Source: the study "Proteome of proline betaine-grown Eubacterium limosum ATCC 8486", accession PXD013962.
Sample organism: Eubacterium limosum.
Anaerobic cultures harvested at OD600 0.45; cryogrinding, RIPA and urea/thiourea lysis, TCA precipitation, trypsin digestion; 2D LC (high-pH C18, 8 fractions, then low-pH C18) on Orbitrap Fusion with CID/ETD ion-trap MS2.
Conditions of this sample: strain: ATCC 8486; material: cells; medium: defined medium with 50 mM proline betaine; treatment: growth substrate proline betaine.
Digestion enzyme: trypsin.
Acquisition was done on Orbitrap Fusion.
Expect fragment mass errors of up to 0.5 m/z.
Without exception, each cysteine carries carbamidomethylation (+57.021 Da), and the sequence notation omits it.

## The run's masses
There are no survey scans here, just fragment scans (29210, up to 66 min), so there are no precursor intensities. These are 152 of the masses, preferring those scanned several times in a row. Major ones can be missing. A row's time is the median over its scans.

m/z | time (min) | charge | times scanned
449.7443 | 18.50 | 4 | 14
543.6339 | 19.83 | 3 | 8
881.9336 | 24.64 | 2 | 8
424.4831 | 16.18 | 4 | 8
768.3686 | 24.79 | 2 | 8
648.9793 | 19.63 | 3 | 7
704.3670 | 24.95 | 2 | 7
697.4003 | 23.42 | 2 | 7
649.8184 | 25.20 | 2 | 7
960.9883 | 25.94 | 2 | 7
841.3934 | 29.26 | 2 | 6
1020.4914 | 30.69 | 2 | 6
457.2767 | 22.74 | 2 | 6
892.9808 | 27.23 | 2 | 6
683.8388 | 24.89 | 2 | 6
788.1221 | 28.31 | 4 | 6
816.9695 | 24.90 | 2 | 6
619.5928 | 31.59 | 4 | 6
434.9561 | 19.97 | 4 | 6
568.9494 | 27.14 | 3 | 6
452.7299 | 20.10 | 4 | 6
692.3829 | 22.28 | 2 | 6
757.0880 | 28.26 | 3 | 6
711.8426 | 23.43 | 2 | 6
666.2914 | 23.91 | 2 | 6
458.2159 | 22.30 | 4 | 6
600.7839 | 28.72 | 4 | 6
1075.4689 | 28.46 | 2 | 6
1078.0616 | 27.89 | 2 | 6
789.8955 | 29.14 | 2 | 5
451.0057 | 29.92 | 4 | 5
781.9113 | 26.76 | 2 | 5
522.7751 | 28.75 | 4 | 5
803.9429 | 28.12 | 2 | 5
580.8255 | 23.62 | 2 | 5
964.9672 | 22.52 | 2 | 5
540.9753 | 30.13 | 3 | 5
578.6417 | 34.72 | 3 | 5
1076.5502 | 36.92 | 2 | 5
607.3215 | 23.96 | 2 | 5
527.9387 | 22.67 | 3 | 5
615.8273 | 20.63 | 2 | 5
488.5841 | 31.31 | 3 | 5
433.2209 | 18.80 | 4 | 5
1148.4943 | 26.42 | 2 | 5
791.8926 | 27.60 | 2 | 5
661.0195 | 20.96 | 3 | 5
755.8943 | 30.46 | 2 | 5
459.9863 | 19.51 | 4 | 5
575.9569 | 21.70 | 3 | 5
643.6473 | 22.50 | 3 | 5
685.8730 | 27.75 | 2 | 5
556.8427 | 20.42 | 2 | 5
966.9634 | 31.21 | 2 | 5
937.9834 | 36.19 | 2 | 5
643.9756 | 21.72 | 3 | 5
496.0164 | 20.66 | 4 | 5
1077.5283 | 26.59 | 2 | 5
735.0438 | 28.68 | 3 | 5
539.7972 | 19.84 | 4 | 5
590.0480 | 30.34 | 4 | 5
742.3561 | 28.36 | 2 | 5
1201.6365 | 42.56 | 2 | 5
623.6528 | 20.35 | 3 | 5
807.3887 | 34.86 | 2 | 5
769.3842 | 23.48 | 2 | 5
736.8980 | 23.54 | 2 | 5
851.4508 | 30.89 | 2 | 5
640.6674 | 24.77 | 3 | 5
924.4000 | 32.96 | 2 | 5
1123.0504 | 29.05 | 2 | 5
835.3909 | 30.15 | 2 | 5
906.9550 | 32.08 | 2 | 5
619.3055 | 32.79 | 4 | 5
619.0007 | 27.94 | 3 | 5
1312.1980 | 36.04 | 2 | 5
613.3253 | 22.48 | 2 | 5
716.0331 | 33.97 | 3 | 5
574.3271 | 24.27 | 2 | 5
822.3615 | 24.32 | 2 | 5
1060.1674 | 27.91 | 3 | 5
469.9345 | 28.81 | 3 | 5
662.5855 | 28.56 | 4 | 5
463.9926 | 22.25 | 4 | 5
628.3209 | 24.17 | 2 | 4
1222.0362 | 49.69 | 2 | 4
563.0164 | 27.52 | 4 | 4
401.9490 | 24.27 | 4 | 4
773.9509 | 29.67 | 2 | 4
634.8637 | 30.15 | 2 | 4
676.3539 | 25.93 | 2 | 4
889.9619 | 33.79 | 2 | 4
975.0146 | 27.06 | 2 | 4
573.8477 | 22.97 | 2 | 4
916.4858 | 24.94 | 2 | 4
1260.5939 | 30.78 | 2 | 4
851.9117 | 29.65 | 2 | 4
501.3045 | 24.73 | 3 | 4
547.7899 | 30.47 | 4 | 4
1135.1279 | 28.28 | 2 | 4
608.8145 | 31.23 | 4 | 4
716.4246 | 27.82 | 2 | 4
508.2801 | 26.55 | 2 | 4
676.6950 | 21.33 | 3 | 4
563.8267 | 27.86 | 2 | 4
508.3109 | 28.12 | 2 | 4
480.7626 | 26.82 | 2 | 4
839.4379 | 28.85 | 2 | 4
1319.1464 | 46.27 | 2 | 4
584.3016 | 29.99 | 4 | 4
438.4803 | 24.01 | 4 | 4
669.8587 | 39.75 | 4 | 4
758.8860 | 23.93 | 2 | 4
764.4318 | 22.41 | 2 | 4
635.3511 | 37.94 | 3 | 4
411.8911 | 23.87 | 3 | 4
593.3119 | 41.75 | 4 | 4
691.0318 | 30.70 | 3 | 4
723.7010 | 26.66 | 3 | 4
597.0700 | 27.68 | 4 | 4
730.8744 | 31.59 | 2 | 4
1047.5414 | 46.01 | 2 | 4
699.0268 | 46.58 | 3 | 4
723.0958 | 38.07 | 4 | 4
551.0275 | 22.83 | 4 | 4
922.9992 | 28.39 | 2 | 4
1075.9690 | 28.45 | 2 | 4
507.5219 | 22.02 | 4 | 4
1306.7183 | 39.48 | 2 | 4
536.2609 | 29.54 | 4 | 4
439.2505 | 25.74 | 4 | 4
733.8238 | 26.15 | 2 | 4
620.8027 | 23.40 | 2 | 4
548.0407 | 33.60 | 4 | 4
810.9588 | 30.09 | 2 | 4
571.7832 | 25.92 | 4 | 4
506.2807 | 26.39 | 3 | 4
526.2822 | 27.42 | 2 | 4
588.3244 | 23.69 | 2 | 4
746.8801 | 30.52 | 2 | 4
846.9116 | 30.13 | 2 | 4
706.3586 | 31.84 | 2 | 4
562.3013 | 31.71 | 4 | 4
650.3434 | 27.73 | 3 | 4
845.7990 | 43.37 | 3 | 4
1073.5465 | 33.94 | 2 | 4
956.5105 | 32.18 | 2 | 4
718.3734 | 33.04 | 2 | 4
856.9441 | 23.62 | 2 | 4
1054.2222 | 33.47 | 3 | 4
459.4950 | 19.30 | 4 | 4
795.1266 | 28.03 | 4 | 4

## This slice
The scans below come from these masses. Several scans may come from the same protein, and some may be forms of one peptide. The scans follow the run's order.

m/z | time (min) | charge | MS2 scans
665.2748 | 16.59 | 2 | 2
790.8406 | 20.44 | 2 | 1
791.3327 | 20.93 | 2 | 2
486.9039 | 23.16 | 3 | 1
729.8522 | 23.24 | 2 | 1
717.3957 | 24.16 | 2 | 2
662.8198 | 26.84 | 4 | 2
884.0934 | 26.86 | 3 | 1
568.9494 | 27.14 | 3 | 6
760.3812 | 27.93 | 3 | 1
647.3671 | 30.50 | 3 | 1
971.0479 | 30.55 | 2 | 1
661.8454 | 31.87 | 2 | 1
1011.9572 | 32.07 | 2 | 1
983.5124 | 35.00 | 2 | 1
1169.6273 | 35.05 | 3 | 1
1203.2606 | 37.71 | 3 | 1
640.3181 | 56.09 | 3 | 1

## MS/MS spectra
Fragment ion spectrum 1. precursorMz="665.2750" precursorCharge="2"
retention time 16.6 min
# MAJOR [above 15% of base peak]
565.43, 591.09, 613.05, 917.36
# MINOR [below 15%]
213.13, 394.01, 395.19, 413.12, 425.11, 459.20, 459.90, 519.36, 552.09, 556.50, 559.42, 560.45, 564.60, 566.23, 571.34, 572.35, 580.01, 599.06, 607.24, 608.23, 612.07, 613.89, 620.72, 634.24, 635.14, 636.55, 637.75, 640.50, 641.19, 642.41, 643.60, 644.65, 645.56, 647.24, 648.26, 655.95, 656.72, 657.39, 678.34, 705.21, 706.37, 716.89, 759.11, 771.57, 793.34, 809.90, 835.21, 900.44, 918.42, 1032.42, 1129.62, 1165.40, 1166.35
Plausible peptides:
#1 EAPDPDADENEK	0.99
Ion assignments:
- 519.36: y4
- 634.24: y5
- 705.21: y6
- 917.36: y8
- 459.20: y8++
- 1129.62: y10
- 565.43: y10++
- 395.19: b4-H2O
- 607.24: b6-H2O
- 678.34: b7-H2O
- 1165.40: b11-H2O
- 655.95: parent-H2O++
- 635.14: y5 iso1
- 706.37: y6 iso1
- 918.42: y8 iso1

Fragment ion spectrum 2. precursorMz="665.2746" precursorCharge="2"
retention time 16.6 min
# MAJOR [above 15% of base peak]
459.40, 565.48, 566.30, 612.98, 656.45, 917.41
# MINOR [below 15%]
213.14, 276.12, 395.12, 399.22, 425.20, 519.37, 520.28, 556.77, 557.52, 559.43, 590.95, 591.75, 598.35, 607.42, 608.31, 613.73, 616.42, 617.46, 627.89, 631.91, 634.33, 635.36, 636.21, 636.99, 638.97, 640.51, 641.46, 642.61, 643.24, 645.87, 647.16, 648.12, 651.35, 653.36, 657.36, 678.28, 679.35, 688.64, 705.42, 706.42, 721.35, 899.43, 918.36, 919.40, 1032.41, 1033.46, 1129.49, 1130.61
The same precursor as scan 1 and at about the same time. Recurring here: scan 1's y4, y5, y6, y8, y8++, y10 and y10++.
Plausible peptides:
#1 EAPDPDADENEK	0.99
Ion assignments:
- 519.37: y4
- 634.33: y5
- 705.42: y6
- 917.41: y8
- 459.40: y8++
- 1129.49: y10
- 565.48: y10++
- 616.42: y5-H2O
- 395.12: b4-H2O
- 607.42: b6-H2O
- 678.28: b7-H2O
- 656.45: parent-H2O++
- 608.31: b6-H2O iso1
- 635.36: y5 iso1
- 679.35: b7-H2O iso1
- 706.42: y6 iso1
- 918.36: y8 iso1
- 1130.61: y10 iso1

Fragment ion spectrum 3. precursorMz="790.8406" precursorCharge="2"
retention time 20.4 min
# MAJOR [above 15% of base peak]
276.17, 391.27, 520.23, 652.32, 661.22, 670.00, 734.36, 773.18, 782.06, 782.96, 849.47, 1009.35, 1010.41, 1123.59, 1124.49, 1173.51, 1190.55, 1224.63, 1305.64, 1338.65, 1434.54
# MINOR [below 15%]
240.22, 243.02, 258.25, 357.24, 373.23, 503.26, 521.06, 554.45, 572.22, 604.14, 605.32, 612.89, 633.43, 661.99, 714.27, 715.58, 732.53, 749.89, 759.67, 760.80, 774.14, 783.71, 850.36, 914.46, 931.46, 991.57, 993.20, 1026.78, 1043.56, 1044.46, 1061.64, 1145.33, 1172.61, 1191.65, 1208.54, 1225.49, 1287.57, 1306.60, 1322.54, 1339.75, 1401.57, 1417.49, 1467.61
Plausible peptides:
#1 IENTNCDTLEDEK	0.99
Ion assignments:
- 276.17: y2
- 391.27: y3
- 520.23: y4
- 633.43: y5
- 734.36: y6
- 849.47: y7
- 1009.35: y8
- 1123.59: y9
- 1224.63: y10
- 612.89: y10++
- 1338.65: y11
- 670.00: y11++
- 1467.61: y12
- 243.02: b2
- 357.24: b3
- 572.22: b5
- 732.53: b6
- 1061.64: b9
- 1190.55: b10
- 1305.64: b11
- 1434.54: b12
- 258.25: y2-H2O
- 373.23: y3-H2O
- 503.26: y4-NH3
- 991.57: y8-H2O
- 554.45: b5-H2O
- 714.27: b6-H2O
- 931.46: b8-NH3
- 1043.56: b9-H2O
- 1044.46: b9-NH3
- 1172.61: b10-H2O
- 1173.51: b10-NH3
- 1287.57: b11-H2O
- 1417.49: b12-NH3
- 782.06: parent-H2O++
- 521.06: y4 iso1
- 850.36: y7 iso1
- 1010.41: y8 iso1
- 1124.49: y9 iso1
- 1191.65: b10 iso1
- 1225.49: y10 iso1
- 1306.60: b11 iso1
- 1339.75: y11 iso1

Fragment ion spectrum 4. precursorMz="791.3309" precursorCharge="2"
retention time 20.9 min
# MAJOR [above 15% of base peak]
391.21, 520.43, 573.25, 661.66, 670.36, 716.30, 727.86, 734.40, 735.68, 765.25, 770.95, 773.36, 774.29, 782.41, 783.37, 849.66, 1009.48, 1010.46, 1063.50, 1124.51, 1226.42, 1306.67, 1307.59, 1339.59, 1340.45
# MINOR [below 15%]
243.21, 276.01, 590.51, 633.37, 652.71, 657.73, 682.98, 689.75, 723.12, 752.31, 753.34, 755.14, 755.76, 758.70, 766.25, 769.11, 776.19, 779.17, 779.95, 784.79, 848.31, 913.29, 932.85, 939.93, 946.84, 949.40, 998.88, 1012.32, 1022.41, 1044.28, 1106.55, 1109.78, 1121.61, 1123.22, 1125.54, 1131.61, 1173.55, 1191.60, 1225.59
Relative to scan 3, the neutral mass is about 0.98 Da heavier. The peaks in common include that scan's b2, y3, y4, y5, y6, y8 and y11++.
Plausible peptides:
#1 IENTN[Deamidated]CDTLEDEK	0.95
Ion assignments:
- 391.21: y3
- 520.43: y4
- 633.37: y5
- 734.40: y6
- 1009.48: y8
- 1124.51: y9
- 1225.59: y10
- 1339.59: y11
- 670.36: y11++
- 243.21: b2
- 573.25: b5
- 848.31: b7
- 949.40: b8
- 1191.60: b10
- 1306.67: b11
- 716.30: b6-NH3
- 1173.55: b10-H2O
- 782.41: parent-H2O++
- 1010.46: y8 iso1
- 1125.54: y9 iso1
- 1307.59: b11 iso1
- 1340.45: y11 iso1

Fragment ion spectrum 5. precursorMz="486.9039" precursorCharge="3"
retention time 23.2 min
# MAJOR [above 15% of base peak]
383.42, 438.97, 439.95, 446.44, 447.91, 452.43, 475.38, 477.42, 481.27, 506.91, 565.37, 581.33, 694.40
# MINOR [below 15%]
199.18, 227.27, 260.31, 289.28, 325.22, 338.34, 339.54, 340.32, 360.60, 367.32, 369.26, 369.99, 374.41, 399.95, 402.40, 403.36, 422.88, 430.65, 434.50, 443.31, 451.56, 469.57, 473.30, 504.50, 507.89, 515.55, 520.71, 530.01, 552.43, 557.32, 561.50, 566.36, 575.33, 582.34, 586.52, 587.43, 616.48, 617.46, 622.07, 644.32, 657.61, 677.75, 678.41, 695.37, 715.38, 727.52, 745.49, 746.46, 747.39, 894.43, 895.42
Plausible peptides:
#1 DHTLNPSEINYR	0.99
Ion assignments:
- 338.34: y2
- 452.43: y3
- 565.37: y4
- 694.40: y5
- 581.33: b5
- 678.41: b6
- 383.42: b7++
- 894.43: b8
- 447.91: b8++
- 504.50: b9++
- 561.50: b10++
- 747.39: b7-H2O
- 374.41: b7-H2O++
- 438.97: b8-H2O++
- 481.27: parent-H2O+++
- 566.36: y4 iso1
- 582.34: b5 iso1
- 695.37: y5 iso1
- 895.42: b8 iso1

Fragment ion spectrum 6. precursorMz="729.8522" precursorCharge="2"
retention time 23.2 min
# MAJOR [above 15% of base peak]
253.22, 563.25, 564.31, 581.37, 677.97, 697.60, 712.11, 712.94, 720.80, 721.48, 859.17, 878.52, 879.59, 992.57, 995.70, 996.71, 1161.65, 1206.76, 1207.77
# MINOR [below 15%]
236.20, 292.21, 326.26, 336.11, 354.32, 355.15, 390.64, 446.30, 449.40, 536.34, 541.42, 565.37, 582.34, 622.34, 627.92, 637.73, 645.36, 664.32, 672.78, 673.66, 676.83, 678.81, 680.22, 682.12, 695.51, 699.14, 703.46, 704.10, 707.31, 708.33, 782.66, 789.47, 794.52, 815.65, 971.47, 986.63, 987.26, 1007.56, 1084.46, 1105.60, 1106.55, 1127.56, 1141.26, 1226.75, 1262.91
Plausible peptides:
#1 DHTLNPSEINYR	0.99
Ion assignments:
- 565.37: y4
- 878.52: y7
- 992.57: y8
- 1105.60: y9
- 1206.76: y10
- 253.22: b2
- 354.32: b3
- 581.37: b5
- 1007.56: b9
- 236.20: b2-NH3
- 449.40: b4-H2O
- 563.25: b5-H2O
- 326.26: a3
- 720.80: parent-H2O++
- 582.34: b5 iso1
- 879.59: y7 iso1
- 1207.77: y10 iso1

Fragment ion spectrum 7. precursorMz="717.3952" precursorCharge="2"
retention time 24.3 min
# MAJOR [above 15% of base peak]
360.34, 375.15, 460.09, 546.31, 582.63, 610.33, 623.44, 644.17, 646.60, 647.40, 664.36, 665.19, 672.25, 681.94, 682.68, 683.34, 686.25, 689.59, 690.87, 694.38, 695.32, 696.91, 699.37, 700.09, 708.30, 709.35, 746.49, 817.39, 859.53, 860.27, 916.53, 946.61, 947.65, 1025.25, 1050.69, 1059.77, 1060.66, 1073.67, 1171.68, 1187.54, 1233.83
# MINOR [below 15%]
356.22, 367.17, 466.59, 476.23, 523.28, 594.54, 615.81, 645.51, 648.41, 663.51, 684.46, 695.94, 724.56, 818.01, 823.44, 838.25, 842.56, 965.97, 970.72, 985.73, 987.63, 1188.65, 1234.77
Plausible peptides:
#1 TSDAISLVTVGDKK	0.99
Ion assignments:
- 546.31: y5
- 647.40: y6
- 746.49: y7
- 859.53: y8
- 946.61: y9
- 1059.77: y10
- 623.44: y12++
- 375.15: b4
- 987.63: b10
- 842.56: y8-NH3
- 708.30: parent-H2O++
- 648.41: y6 iso1
- 947.65: y9 iso1
- 1060.66: y10 iso1

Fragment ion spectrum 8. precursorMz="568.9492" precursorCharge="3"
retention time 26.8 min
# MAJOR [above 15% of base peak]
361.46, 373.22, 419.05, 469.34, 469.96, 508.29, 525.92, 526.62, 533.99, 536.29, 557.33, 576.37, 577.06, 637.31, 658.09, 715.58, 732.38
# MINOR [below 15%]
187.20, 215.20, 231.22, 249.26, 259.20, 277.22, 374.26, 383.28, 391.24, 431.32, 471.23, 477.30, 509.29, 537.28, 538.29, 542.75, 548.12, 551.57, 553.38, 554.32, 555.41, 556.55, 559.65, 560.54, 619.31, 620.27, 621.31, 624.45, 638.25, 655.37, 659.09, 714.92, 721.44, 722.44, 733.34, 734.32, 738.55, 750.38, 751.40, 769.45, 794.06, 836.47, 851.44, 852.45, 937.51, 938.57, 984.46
Plausible peptides: not identified

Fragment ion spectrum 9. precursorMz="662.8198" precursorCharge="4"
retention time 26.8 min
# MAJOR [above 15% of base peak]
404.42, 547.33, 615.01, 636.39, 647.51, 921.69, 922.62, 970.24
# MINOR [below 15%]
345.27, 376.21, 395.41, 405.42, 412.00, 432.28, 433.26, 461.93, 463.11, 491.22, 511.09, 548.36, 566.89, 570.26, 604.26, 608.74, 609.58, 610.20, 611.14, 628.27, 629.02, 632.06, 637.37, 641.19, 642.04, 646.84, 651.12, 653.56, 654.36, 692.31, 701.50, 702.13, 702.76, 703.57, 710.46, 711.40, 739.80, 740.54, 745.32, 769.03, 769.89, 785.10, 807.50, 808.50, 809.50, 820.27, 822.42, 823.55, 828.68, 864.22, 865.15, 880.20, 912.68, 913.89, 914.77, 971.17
Plausible peptides:
#1 KDTFNESPNVVHLSSADPYDSGLR	0.99
Ion assignments:
- 432.28: y4
- 547.33: y5
- 710.46: y6
- 807.50: y7
- 404.42: y7++
- 822.42: b7
- 785.10: b14++
- 828.68: b15++
- 864.22: b16++
- 921.69: b17++
- 615.01: b17+++
- 970.24: b18++
- 769.03: y21+++ or b21+++
- 433.26: y4 iso1
- 711.40: y6 iso1

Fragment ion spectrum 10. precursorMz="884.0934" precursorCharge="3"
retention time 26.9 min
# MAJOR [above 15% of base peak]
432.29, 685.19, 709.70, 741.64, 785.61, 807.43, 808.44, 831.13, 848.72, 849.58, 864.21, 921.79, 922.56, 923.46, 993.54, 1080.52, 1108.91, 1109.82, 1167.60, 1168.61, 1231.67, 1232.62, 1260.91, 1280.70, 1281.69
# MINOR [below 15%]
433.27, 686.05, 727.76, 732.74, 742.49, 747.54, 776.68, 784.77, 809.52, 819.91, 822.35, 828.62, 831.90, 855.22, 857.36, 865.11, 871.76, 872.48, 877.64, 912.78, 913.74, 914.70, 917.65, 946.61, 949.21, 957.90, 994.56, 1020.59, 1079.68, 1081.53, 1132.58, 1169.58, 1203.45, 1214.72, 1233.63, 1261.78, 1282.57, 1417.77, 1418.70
Plausible peptides:
#1 KDTFNESPNVVHLSSADPYDSGLR selected as M+2	0.95
Ion assignments:
- 432.29: y4
- 807.43: y7
- 993.54: y9
- 1080.52: y10
- 1167.60: y11
- 1280.70: y12
- 1417.77: y13
- 709.70: y13++
- 957.90: y18++
- 1203.45: y22++
- 1260.91: y23++
- 822.35: b7
- 1132.58: b10
- 1231.67: b11
- 685.19: b12++
- 741.64: b13++
- 784.77: b14++
- 828.62: b15++
- 864.21: b16++
- 921.79: b17++
- 1214.72: b11-NH3
- 855.22: b16-H2O++
- 877.64: parent-H2O+++
- 433.27: y4 iso1
- 994.56: y9 iso1
- 1081.53: y10 iso1
- 1168.61: y11 iso1
- 1232.62: b11 iso1
- 1281.69: y12 iso1
- 1418.70: y13 iso1

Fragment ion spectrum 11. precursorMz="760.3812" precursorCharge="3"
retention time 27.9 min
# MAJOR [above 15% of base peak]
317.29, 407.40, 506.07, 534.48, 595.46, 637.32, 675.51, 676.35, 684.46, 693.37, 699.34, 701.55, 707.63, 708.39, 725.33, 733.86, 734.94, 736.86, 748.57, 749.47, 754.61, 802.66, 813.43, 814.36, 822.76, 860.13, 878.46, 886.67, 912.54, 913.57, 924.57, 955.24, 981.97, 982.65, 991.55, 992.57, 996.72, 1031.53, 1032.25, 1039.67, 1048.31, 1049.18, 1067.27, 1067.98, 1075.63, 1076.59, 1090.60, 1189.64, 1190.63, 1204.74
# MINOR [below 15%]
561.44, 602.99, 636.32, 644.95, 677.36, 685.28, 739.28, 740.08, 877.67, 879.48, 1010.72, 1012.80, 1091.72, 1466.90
Plausible peptides:
#1 ALADHQLEIVNYVHDEDVAK	0.99
Ion assignments:
- 317.29: y3
- 561.44: y5
- 676.35: y6
- 813.43: y7
- 407.40: y7++
- 912.54: y8
- 1075.63: y9
- 1189.64: y10
- 595.46: y10++
- 644.95: y11++
- 701.55: y12++
- 822.76: y14++
- 886.67: y15++
- 955.24: y16++
- 637.32: y16+++
- 1012.80: y17++
- 1048.31: y18++
- 699.34: y18+++
- 736.86: y19+++
- 636.32: b6
- 878.46: b8
- 991.55: b9
- 1090.60: b10
- 1204.74: b11
- 602.99: b11++
- 684.46: b12++
- 1466.90: b13
- 733.86: b13++
- 802.66: b14++
- 860.13: b15++
- 924.57: b16++
- 981.97: b17++
- 1031.53: b18++
- 1067.27: b19++
- 877.67: y15-H2O++
- 675.51: b12-H2O++ or y17+++
- 754.61: parent-H2O+++
- 677.36: y6 iso1
- 814.36: y7 iso1
- 879.48: b8 iso1
- 913.57: y8 iso1
- 992.57: b9 iso1
- 1076.59: y9 iso1
- 1091.72: b10 iso1
- 1190.63: y10 iso1

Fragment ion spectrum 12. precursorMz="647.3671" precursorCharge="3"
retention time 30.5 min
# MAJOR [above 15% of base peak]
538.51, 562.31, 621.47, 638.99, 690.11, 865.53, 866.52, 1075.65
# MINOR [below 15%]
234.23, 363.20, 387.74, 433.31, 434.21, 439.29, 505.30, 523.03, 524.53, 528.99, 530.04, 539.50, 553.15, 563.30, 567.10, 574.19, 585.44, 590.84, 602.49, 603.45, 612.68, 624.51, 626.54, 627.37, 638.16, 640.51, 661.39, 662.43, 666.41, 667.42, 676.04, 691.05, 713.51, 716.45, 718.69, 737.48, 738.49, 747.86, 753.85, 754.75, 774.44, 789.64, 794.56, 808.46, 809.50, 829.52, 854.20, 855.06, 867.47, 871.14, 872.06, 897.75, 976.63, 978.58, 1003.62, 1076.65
Plausible peptides:
#1 AKPDLIVGAPIGFVGAAESK	0.99
Ion assignments:
- 234.23: y2
- 363.20: y3
- 434.21: y4
- 505.30: y5
- 562.31: y6
- 661.39: y7
- 808.46: y8
- 978.58: y10
- 602.49: y13++
- 871.14: y18++
- 737.48: b7
- 794.56: b8
- 567.10: b12++
- 640.51: b13++
- 690.11: b14++
- 718.69: b15++
- 789.64: b17++
- 854.20: b18++
- 897.75: b19++
- 621.47: b6-NH3
- 538.51: y11++ or b11++
- 865.53: b9 or y9
- 1075.65: y11 or b11
- 563.30: y6 iso1
- 662.43: y7 iso1
- 738.49: b7 iso1
- 809.50: y8 iso1

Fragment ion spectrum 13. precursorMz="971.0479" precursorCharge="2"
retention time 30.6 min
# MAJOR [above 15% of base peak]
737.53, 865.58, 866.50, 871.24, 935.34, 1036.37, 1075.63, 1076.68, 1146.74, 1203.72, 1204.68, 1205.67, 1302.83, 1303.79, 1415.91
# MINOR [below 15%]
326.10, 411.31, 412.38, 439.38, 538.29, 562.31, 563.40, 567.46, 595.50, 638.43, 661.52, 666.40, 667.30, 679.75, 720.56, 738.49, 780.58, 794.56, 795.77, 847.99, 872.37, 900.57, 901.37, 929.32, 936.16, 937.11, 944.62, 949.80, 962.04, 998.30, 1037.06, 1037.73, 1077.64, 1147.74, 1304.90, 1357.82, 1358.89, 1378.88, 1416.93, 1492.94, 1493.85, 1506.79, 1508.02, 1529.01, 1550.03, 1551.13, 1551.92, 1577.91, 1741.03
Plausible peptides:
#1 AKPDLIVGAPIGFVGAAESK selected as M+1	0.99
Ion assignments:
- 562.31: y6
- 661.52: y7
- 1075.63: y11
- 1146.74: y12
- 1203.72: y13
- 1302.83: y14
- 1415.91: y15
- 1529.01: y16
- 1741.03: y18
- 871.24: y18++
- 935.34: y19++
- 638.43: b6
- 737.53: b7
- 794.56: b8
- 1378.88: b14
- 1577.91: b17
- 720.56: b7-NH3
- 944.62: b10-H2O
- 1550.03: a17
- 538.29: y11++ or b11++
- 865.58: b9 or y9
- 738.49: b7 iso1
- 1076.68: y11 iso1
- 1147.74: y12 iso1
- 1204.68: y13 iso1
- 1303.79: y14 iso1
- 1416.93: y15 iso1

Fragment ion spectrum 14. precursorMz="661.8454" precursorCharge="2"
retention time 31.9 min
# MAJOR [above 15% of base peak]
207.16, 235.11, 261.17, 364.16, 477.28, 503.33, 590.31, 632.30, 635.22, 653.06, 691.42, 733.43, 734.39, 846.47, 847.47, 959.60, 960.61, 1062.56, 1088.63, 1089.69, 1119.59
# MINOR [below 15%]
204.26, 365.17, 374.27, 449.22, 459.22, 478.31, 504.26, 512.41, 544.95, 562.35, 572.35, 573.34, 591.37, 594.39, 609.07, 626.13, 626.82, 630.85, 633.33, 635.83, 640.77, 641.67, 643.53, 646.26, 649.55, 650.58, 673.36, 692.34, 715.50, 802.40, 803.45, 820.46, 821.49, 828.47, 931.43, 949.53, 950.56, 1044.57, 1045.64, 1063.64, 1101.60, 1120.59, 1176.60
Plausible peptides:
#1 SFEIITEELGGK	0.99
Ion assignments:
- 204.26: y2
- 261.17: y3
- 374.27: y4
- 503.33: y5
- 632.30: y6
- 733.43: y7
- 846.47: y8
- 959.60: y9
- 1088.63: y10
- 544.95: y10++
- 235.11: b2
- 364.16: b3
- 477.28: b4
- 590.31: b5
- 691.42: b6
- 820.46: b7
- 949.53: b8
- 1062.56: b9
- 1119.59: b10
- 1176.60: b11
- 715.50: y7-H2O
- 828.47: y8-H2O
- 459.22: b4-H2O
- 572.35: b5-H2O
- 673.36: b6-H2O
- 802.40: b7-H2O
- 931.43: b8-H2O
- 1044.57: b9-H2O
- 1101.60: b10-H2O
- 207.16: a2
- 449.22: a4
- 562.35: a5
- 653.06: parent-H2O++
- 365.17: b3 iso1
- 478.31: b4 iso1
- 504.26: y5 iso1
- 591.37: b5 iso1
- 633.33: y6 iso1
- 692.34: b6 iso1
- 734.39: y7 iso1
- 821.49: b7 iso1
- 847.47: y8 iso1
- 950.56: b8 iso1
- 960.61: y9 iso1
- 1063.64: b9 iso1
- 1089.69: y10 iso1
- 1120.59: b10 iso1

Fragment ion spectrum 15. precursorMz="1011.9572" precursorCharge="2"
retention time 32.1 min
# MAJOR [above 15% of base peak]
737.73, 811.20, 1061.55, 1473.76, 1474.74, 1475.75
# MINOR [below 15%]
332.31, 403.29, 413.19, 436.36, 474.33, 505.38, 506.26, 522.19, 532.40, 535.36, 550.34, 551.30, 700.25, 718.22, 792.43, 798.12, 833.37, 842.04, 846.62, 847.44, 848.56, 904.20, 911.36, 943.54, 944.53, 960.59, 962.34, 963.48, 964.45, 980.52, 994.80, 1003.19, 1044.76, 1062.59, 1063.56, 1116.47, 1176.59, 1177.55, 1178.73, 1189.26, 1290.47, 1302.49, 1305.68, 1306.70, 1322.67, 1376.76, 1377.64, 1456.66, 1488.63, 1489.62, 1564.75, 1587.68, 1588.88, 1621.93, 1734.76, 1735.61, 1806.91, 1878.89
Plausible peptides:
#1 MAEAFPAEDPGDAADVFAAK	0.99
Ion assignments:
- 436.36: y4
- 535.36: y5
- 792.43: y8
- 1061.55: y11
- 1176.59: y12
- 1305.68: y13
- 1376.76: y14
- 1473.76: y15
- 737.73: y15++
- 811.20: y16++
- 846.62: y17++
- 332.31: b3
- 403.29: b4
- 550.34: b5
- 847.44: b8
- 962.34: b9
- 1116.47: b11
- 1302.49: b13
- 1488.63: b15
- 1587.68: b16
- 1734.76: b17
- 1456.66: y15-NH3
- 532.40: b5-H2O
- 700.25: b7-H2O
- 1003.19: parent-H2O++
- 551.30: b5 iso1
- 848.56: b8 iso1
- 963.48: b9 iso1
- 1062.59: y11 iso1
- 1177.55: y12 iso1
- 1306.70: y13 iso1
- 1377.64: y14 iso1
- 1474.74: y15 iso1
- 1489.62: b15 iso1
- 1735.61: b17 iso1

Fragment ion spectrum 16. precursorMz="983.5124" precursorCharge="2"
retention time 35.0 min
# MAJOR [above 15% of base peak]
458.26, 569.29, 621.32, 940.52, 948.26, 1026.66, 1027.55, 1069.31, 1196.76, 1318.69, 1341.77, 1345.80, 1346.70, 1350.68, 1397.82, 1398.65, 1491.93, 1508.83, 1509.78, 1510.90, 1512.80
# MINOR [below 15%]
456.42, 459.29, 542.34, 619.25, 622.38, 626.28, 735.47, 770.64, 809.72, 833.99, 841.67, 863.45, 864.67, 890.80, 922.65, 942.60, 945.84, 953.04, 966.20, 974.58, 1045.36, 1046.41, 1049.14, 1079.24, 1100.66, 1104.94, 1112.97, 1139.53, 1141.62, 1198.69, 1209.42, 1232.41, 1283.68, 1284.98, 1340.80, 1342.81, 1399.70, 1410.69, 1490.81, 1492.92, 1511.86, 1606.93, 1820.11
Plausible peptides:
#1 ADIGVIGGSGLYELYPDVK	0.99
Ion assignments:
- 458.26: y4
- 621.32: y5
- 863.45: y7
- 1026.66: y8
- 1196.76: y10
- 1283.68: y11
- 1340.80: y12
- 1397.82: y13
- 1510.90: y14
- 833.99: y16++
- 890.80: y17++
- 948.26: y18++
- 456.42: b5
- 569.29: b6
- 626.28: b7
- 770.64: b9
- 940.52: b11
- 1345.80: b14
- 1508.83: b15
- 1820.11: b18
- 922.65: b11-H2O
- 1490.81: b15-H2O
- 974.58: parent-H2O++
- 459.29: y4 iso1
- 622.38: y5 iso1
- 1346.70: b14 iso1
- 1398.65: y13 iso1
- 1509.78: b15 iso1
- 1511.86: y14 iso1

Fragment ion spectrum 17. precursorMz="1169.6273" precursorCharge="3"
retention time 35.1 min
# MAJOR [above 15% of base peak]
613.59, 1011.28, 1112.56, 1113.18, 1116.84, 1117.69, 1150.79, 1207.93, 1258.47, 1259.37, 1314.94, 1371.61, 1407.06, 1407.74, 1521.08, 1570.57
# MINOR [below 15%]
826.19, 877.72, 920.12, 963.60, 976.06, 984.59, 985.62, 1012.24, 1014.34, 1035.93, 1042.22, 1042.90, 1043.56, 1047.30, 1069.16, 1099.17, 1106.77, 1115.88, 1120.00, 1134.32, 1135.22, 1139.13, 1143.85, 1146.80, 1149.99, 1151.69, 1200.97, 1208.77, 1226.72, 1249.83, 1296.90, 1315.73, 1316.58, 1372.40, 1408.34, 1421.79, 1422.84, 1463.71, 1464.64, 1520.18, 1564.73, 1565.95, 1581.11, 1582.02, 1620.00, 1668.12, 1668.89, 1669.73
Plausible peptides:
#1 GIPVVNIALITDYDAGLEGRPDIKPVQ[Deamidated]AEDVAR selected as M+1	0.90
Ion assignments:
- 1226.72: y11
- 976.06: y18++
- 1069.16: y20++
- 1150.79: y21++
- 1207.93: y22++
- 1258.47: y23++
- 1314.94: y24++
- 1371.61: y25++
- 1407.06: y26++
- 1463.71: y27++
- 1521.08: y28++
- 1570.57: y29++
- 1620.00: y30++
- 1112.56: y31+++
- 877.72: b9
- 1421.79: y13-NH3
- 1422.84: y13-NH3 iso1

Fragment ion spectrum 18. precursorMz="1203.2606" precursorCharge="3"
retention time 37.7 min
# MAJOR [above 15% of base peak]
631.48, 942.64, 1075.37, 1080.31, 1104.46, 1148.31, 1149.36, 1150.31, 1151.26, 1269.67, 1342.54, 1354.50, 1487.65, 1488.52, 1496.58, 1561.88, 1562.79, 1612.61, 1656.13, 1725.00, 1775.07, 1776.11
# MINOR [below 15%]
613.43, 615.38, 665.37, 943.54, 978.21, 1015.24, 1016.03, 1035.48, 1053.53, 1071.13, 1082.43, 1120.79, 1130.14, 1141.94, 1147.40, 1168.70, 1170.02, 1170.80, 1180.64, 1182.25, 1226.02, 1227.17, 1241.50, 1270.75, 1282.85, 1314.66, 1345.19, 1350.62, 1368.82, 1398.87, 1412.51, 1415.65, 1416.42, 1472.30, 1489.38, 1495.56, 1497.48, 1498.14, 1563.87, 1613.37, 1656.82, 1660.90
Plausible peptides:
#1 ALISPCCVGSLRPEIAPGDFVVTDQFINMTSGR	0.99
Ion assignments:
- 665.37: y6
- 1053.53: y9
- 1168.70: y10
- 1269.67: y11
- 1368.82: y12
- 942.64: y17++
- 978.21: y18++
- 1226.02: y22++
- 1354.50: y25++
- 1612.61: y29++
- 1075.37: y29+++
- 1656.13: y30++
- 1104.46: y30+++
- 1314.66: b12
- 1725.00: b16
- 1071.13: b20++
- 1120.79: b21++
- 1170.02: b22++
- 1342.54: b25++
- 1415.65: b26++
- 1472.30: b27++
- 1035.48: y9-H2O
- 1350.62: y12-H2O
- 1270.75: y11 iso1

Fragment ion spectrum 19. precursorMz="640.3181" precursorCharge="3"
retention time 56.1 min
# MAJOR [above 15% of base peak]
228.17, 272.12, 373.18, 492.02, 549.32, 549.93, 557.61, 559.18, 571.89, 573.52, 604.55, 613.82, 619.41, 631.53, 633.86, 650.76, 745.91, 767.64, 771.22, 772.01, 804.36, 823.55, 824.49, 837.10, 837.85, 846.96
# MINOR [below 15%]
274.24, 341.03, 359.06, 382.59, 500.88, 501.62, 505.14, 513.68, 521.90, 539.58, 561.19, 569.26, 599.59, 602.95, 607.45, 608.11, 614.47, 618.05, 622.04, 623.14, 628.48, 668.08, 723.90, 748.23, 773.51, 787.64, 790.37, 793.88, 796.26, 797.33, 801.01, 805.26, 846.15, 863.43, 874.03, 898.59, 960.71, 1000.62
Plausible peptides: no reliable match

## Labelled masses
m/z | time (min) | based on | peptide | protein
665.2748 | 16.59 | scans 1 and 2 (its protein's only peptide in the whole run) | EAPDPDADENEK | Helix-turn-helix transcriptional regulator (A0ABT5USS5) (rests on one peptide)
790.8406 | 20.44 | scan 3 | IENTNCDTLEDEK | Zinc-ribbon domain-containing protein (A0ABT5ULK7)
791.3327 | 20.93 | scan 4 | IENTN[Deamidated]CDTLEDEK | Zinc-ribbon domain-containing protein (A0ABT5ULK7)
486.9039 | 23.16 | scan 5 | DHTLNPSEINYR | mtnP
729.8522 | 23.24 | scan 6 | DHTLNPSEINYR | mtnP
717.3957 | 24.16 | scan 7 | TSDAISLVTVGDKK | mtnP
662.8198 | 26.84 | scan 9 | KDTFNESPNVVHLSSADPYDSGLR | mtnP
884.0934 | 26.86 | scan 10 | KDTFNESPNVVHLSSADPYDSGLR selected as M+2 | mtnP
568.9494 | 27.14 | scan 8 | unlabelled | -
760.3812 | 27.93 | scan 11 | ALADHQLEIVNYVHDEDVAK | cbiC
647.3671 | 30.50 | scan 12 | AKPDLIVGAPIGFVGAAESK | cbiC
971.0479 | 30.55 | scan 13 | AKPDLIVGAPIGFVGAAESK selected as M+1 | cbiC
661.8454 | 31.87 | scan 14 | SFEIITEELGGK | cbiC
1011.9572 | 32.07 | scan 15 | MAEAFPAEDPGDAADVFAAK | Zinc-ribbon domain-containing protein (A0ABT5ULK7)
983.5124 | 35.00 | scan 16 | ADIGVIGGSGLYELYPDVK | mtnP
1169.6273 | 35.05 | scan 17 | GIPVVNIALITDYDAGLEGRPDIKPVQ[Deamidated]AEDVAR selected as M+1 | mtnP
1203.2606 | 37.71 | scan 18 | ALISPCCVGSLRPEIAPGDFVVTDQFINMTSGR | mtnP
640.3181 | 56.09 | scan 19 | unlabelled | -

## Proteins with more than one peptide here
- Scans 3, 4 and 15: 2 peptides of Zinc-ribbon domain-containing protein (PTZ04_06055, A0ABT5ULK7). These scans cover residues 33-65 of its 209 residues.
- Scans 5, 6, 7, 9, 10, 16, 17 and 18: 6 peptides of S-methyl-5'-thioadenosine phosphorylase (mtnP, A0AAC9QUW0). These scans cover residues 6-24, 35-48, 58-69, 82-138 and 198-230 of its 250 residues.
- Scans 11, 12, 13 and 14: 3 peptides of Precorrin-8X methylmutase (cbiC, A0AAC9QV06). These scans cover residues 15-26, 87-106 and 153-172 of its 213 residues.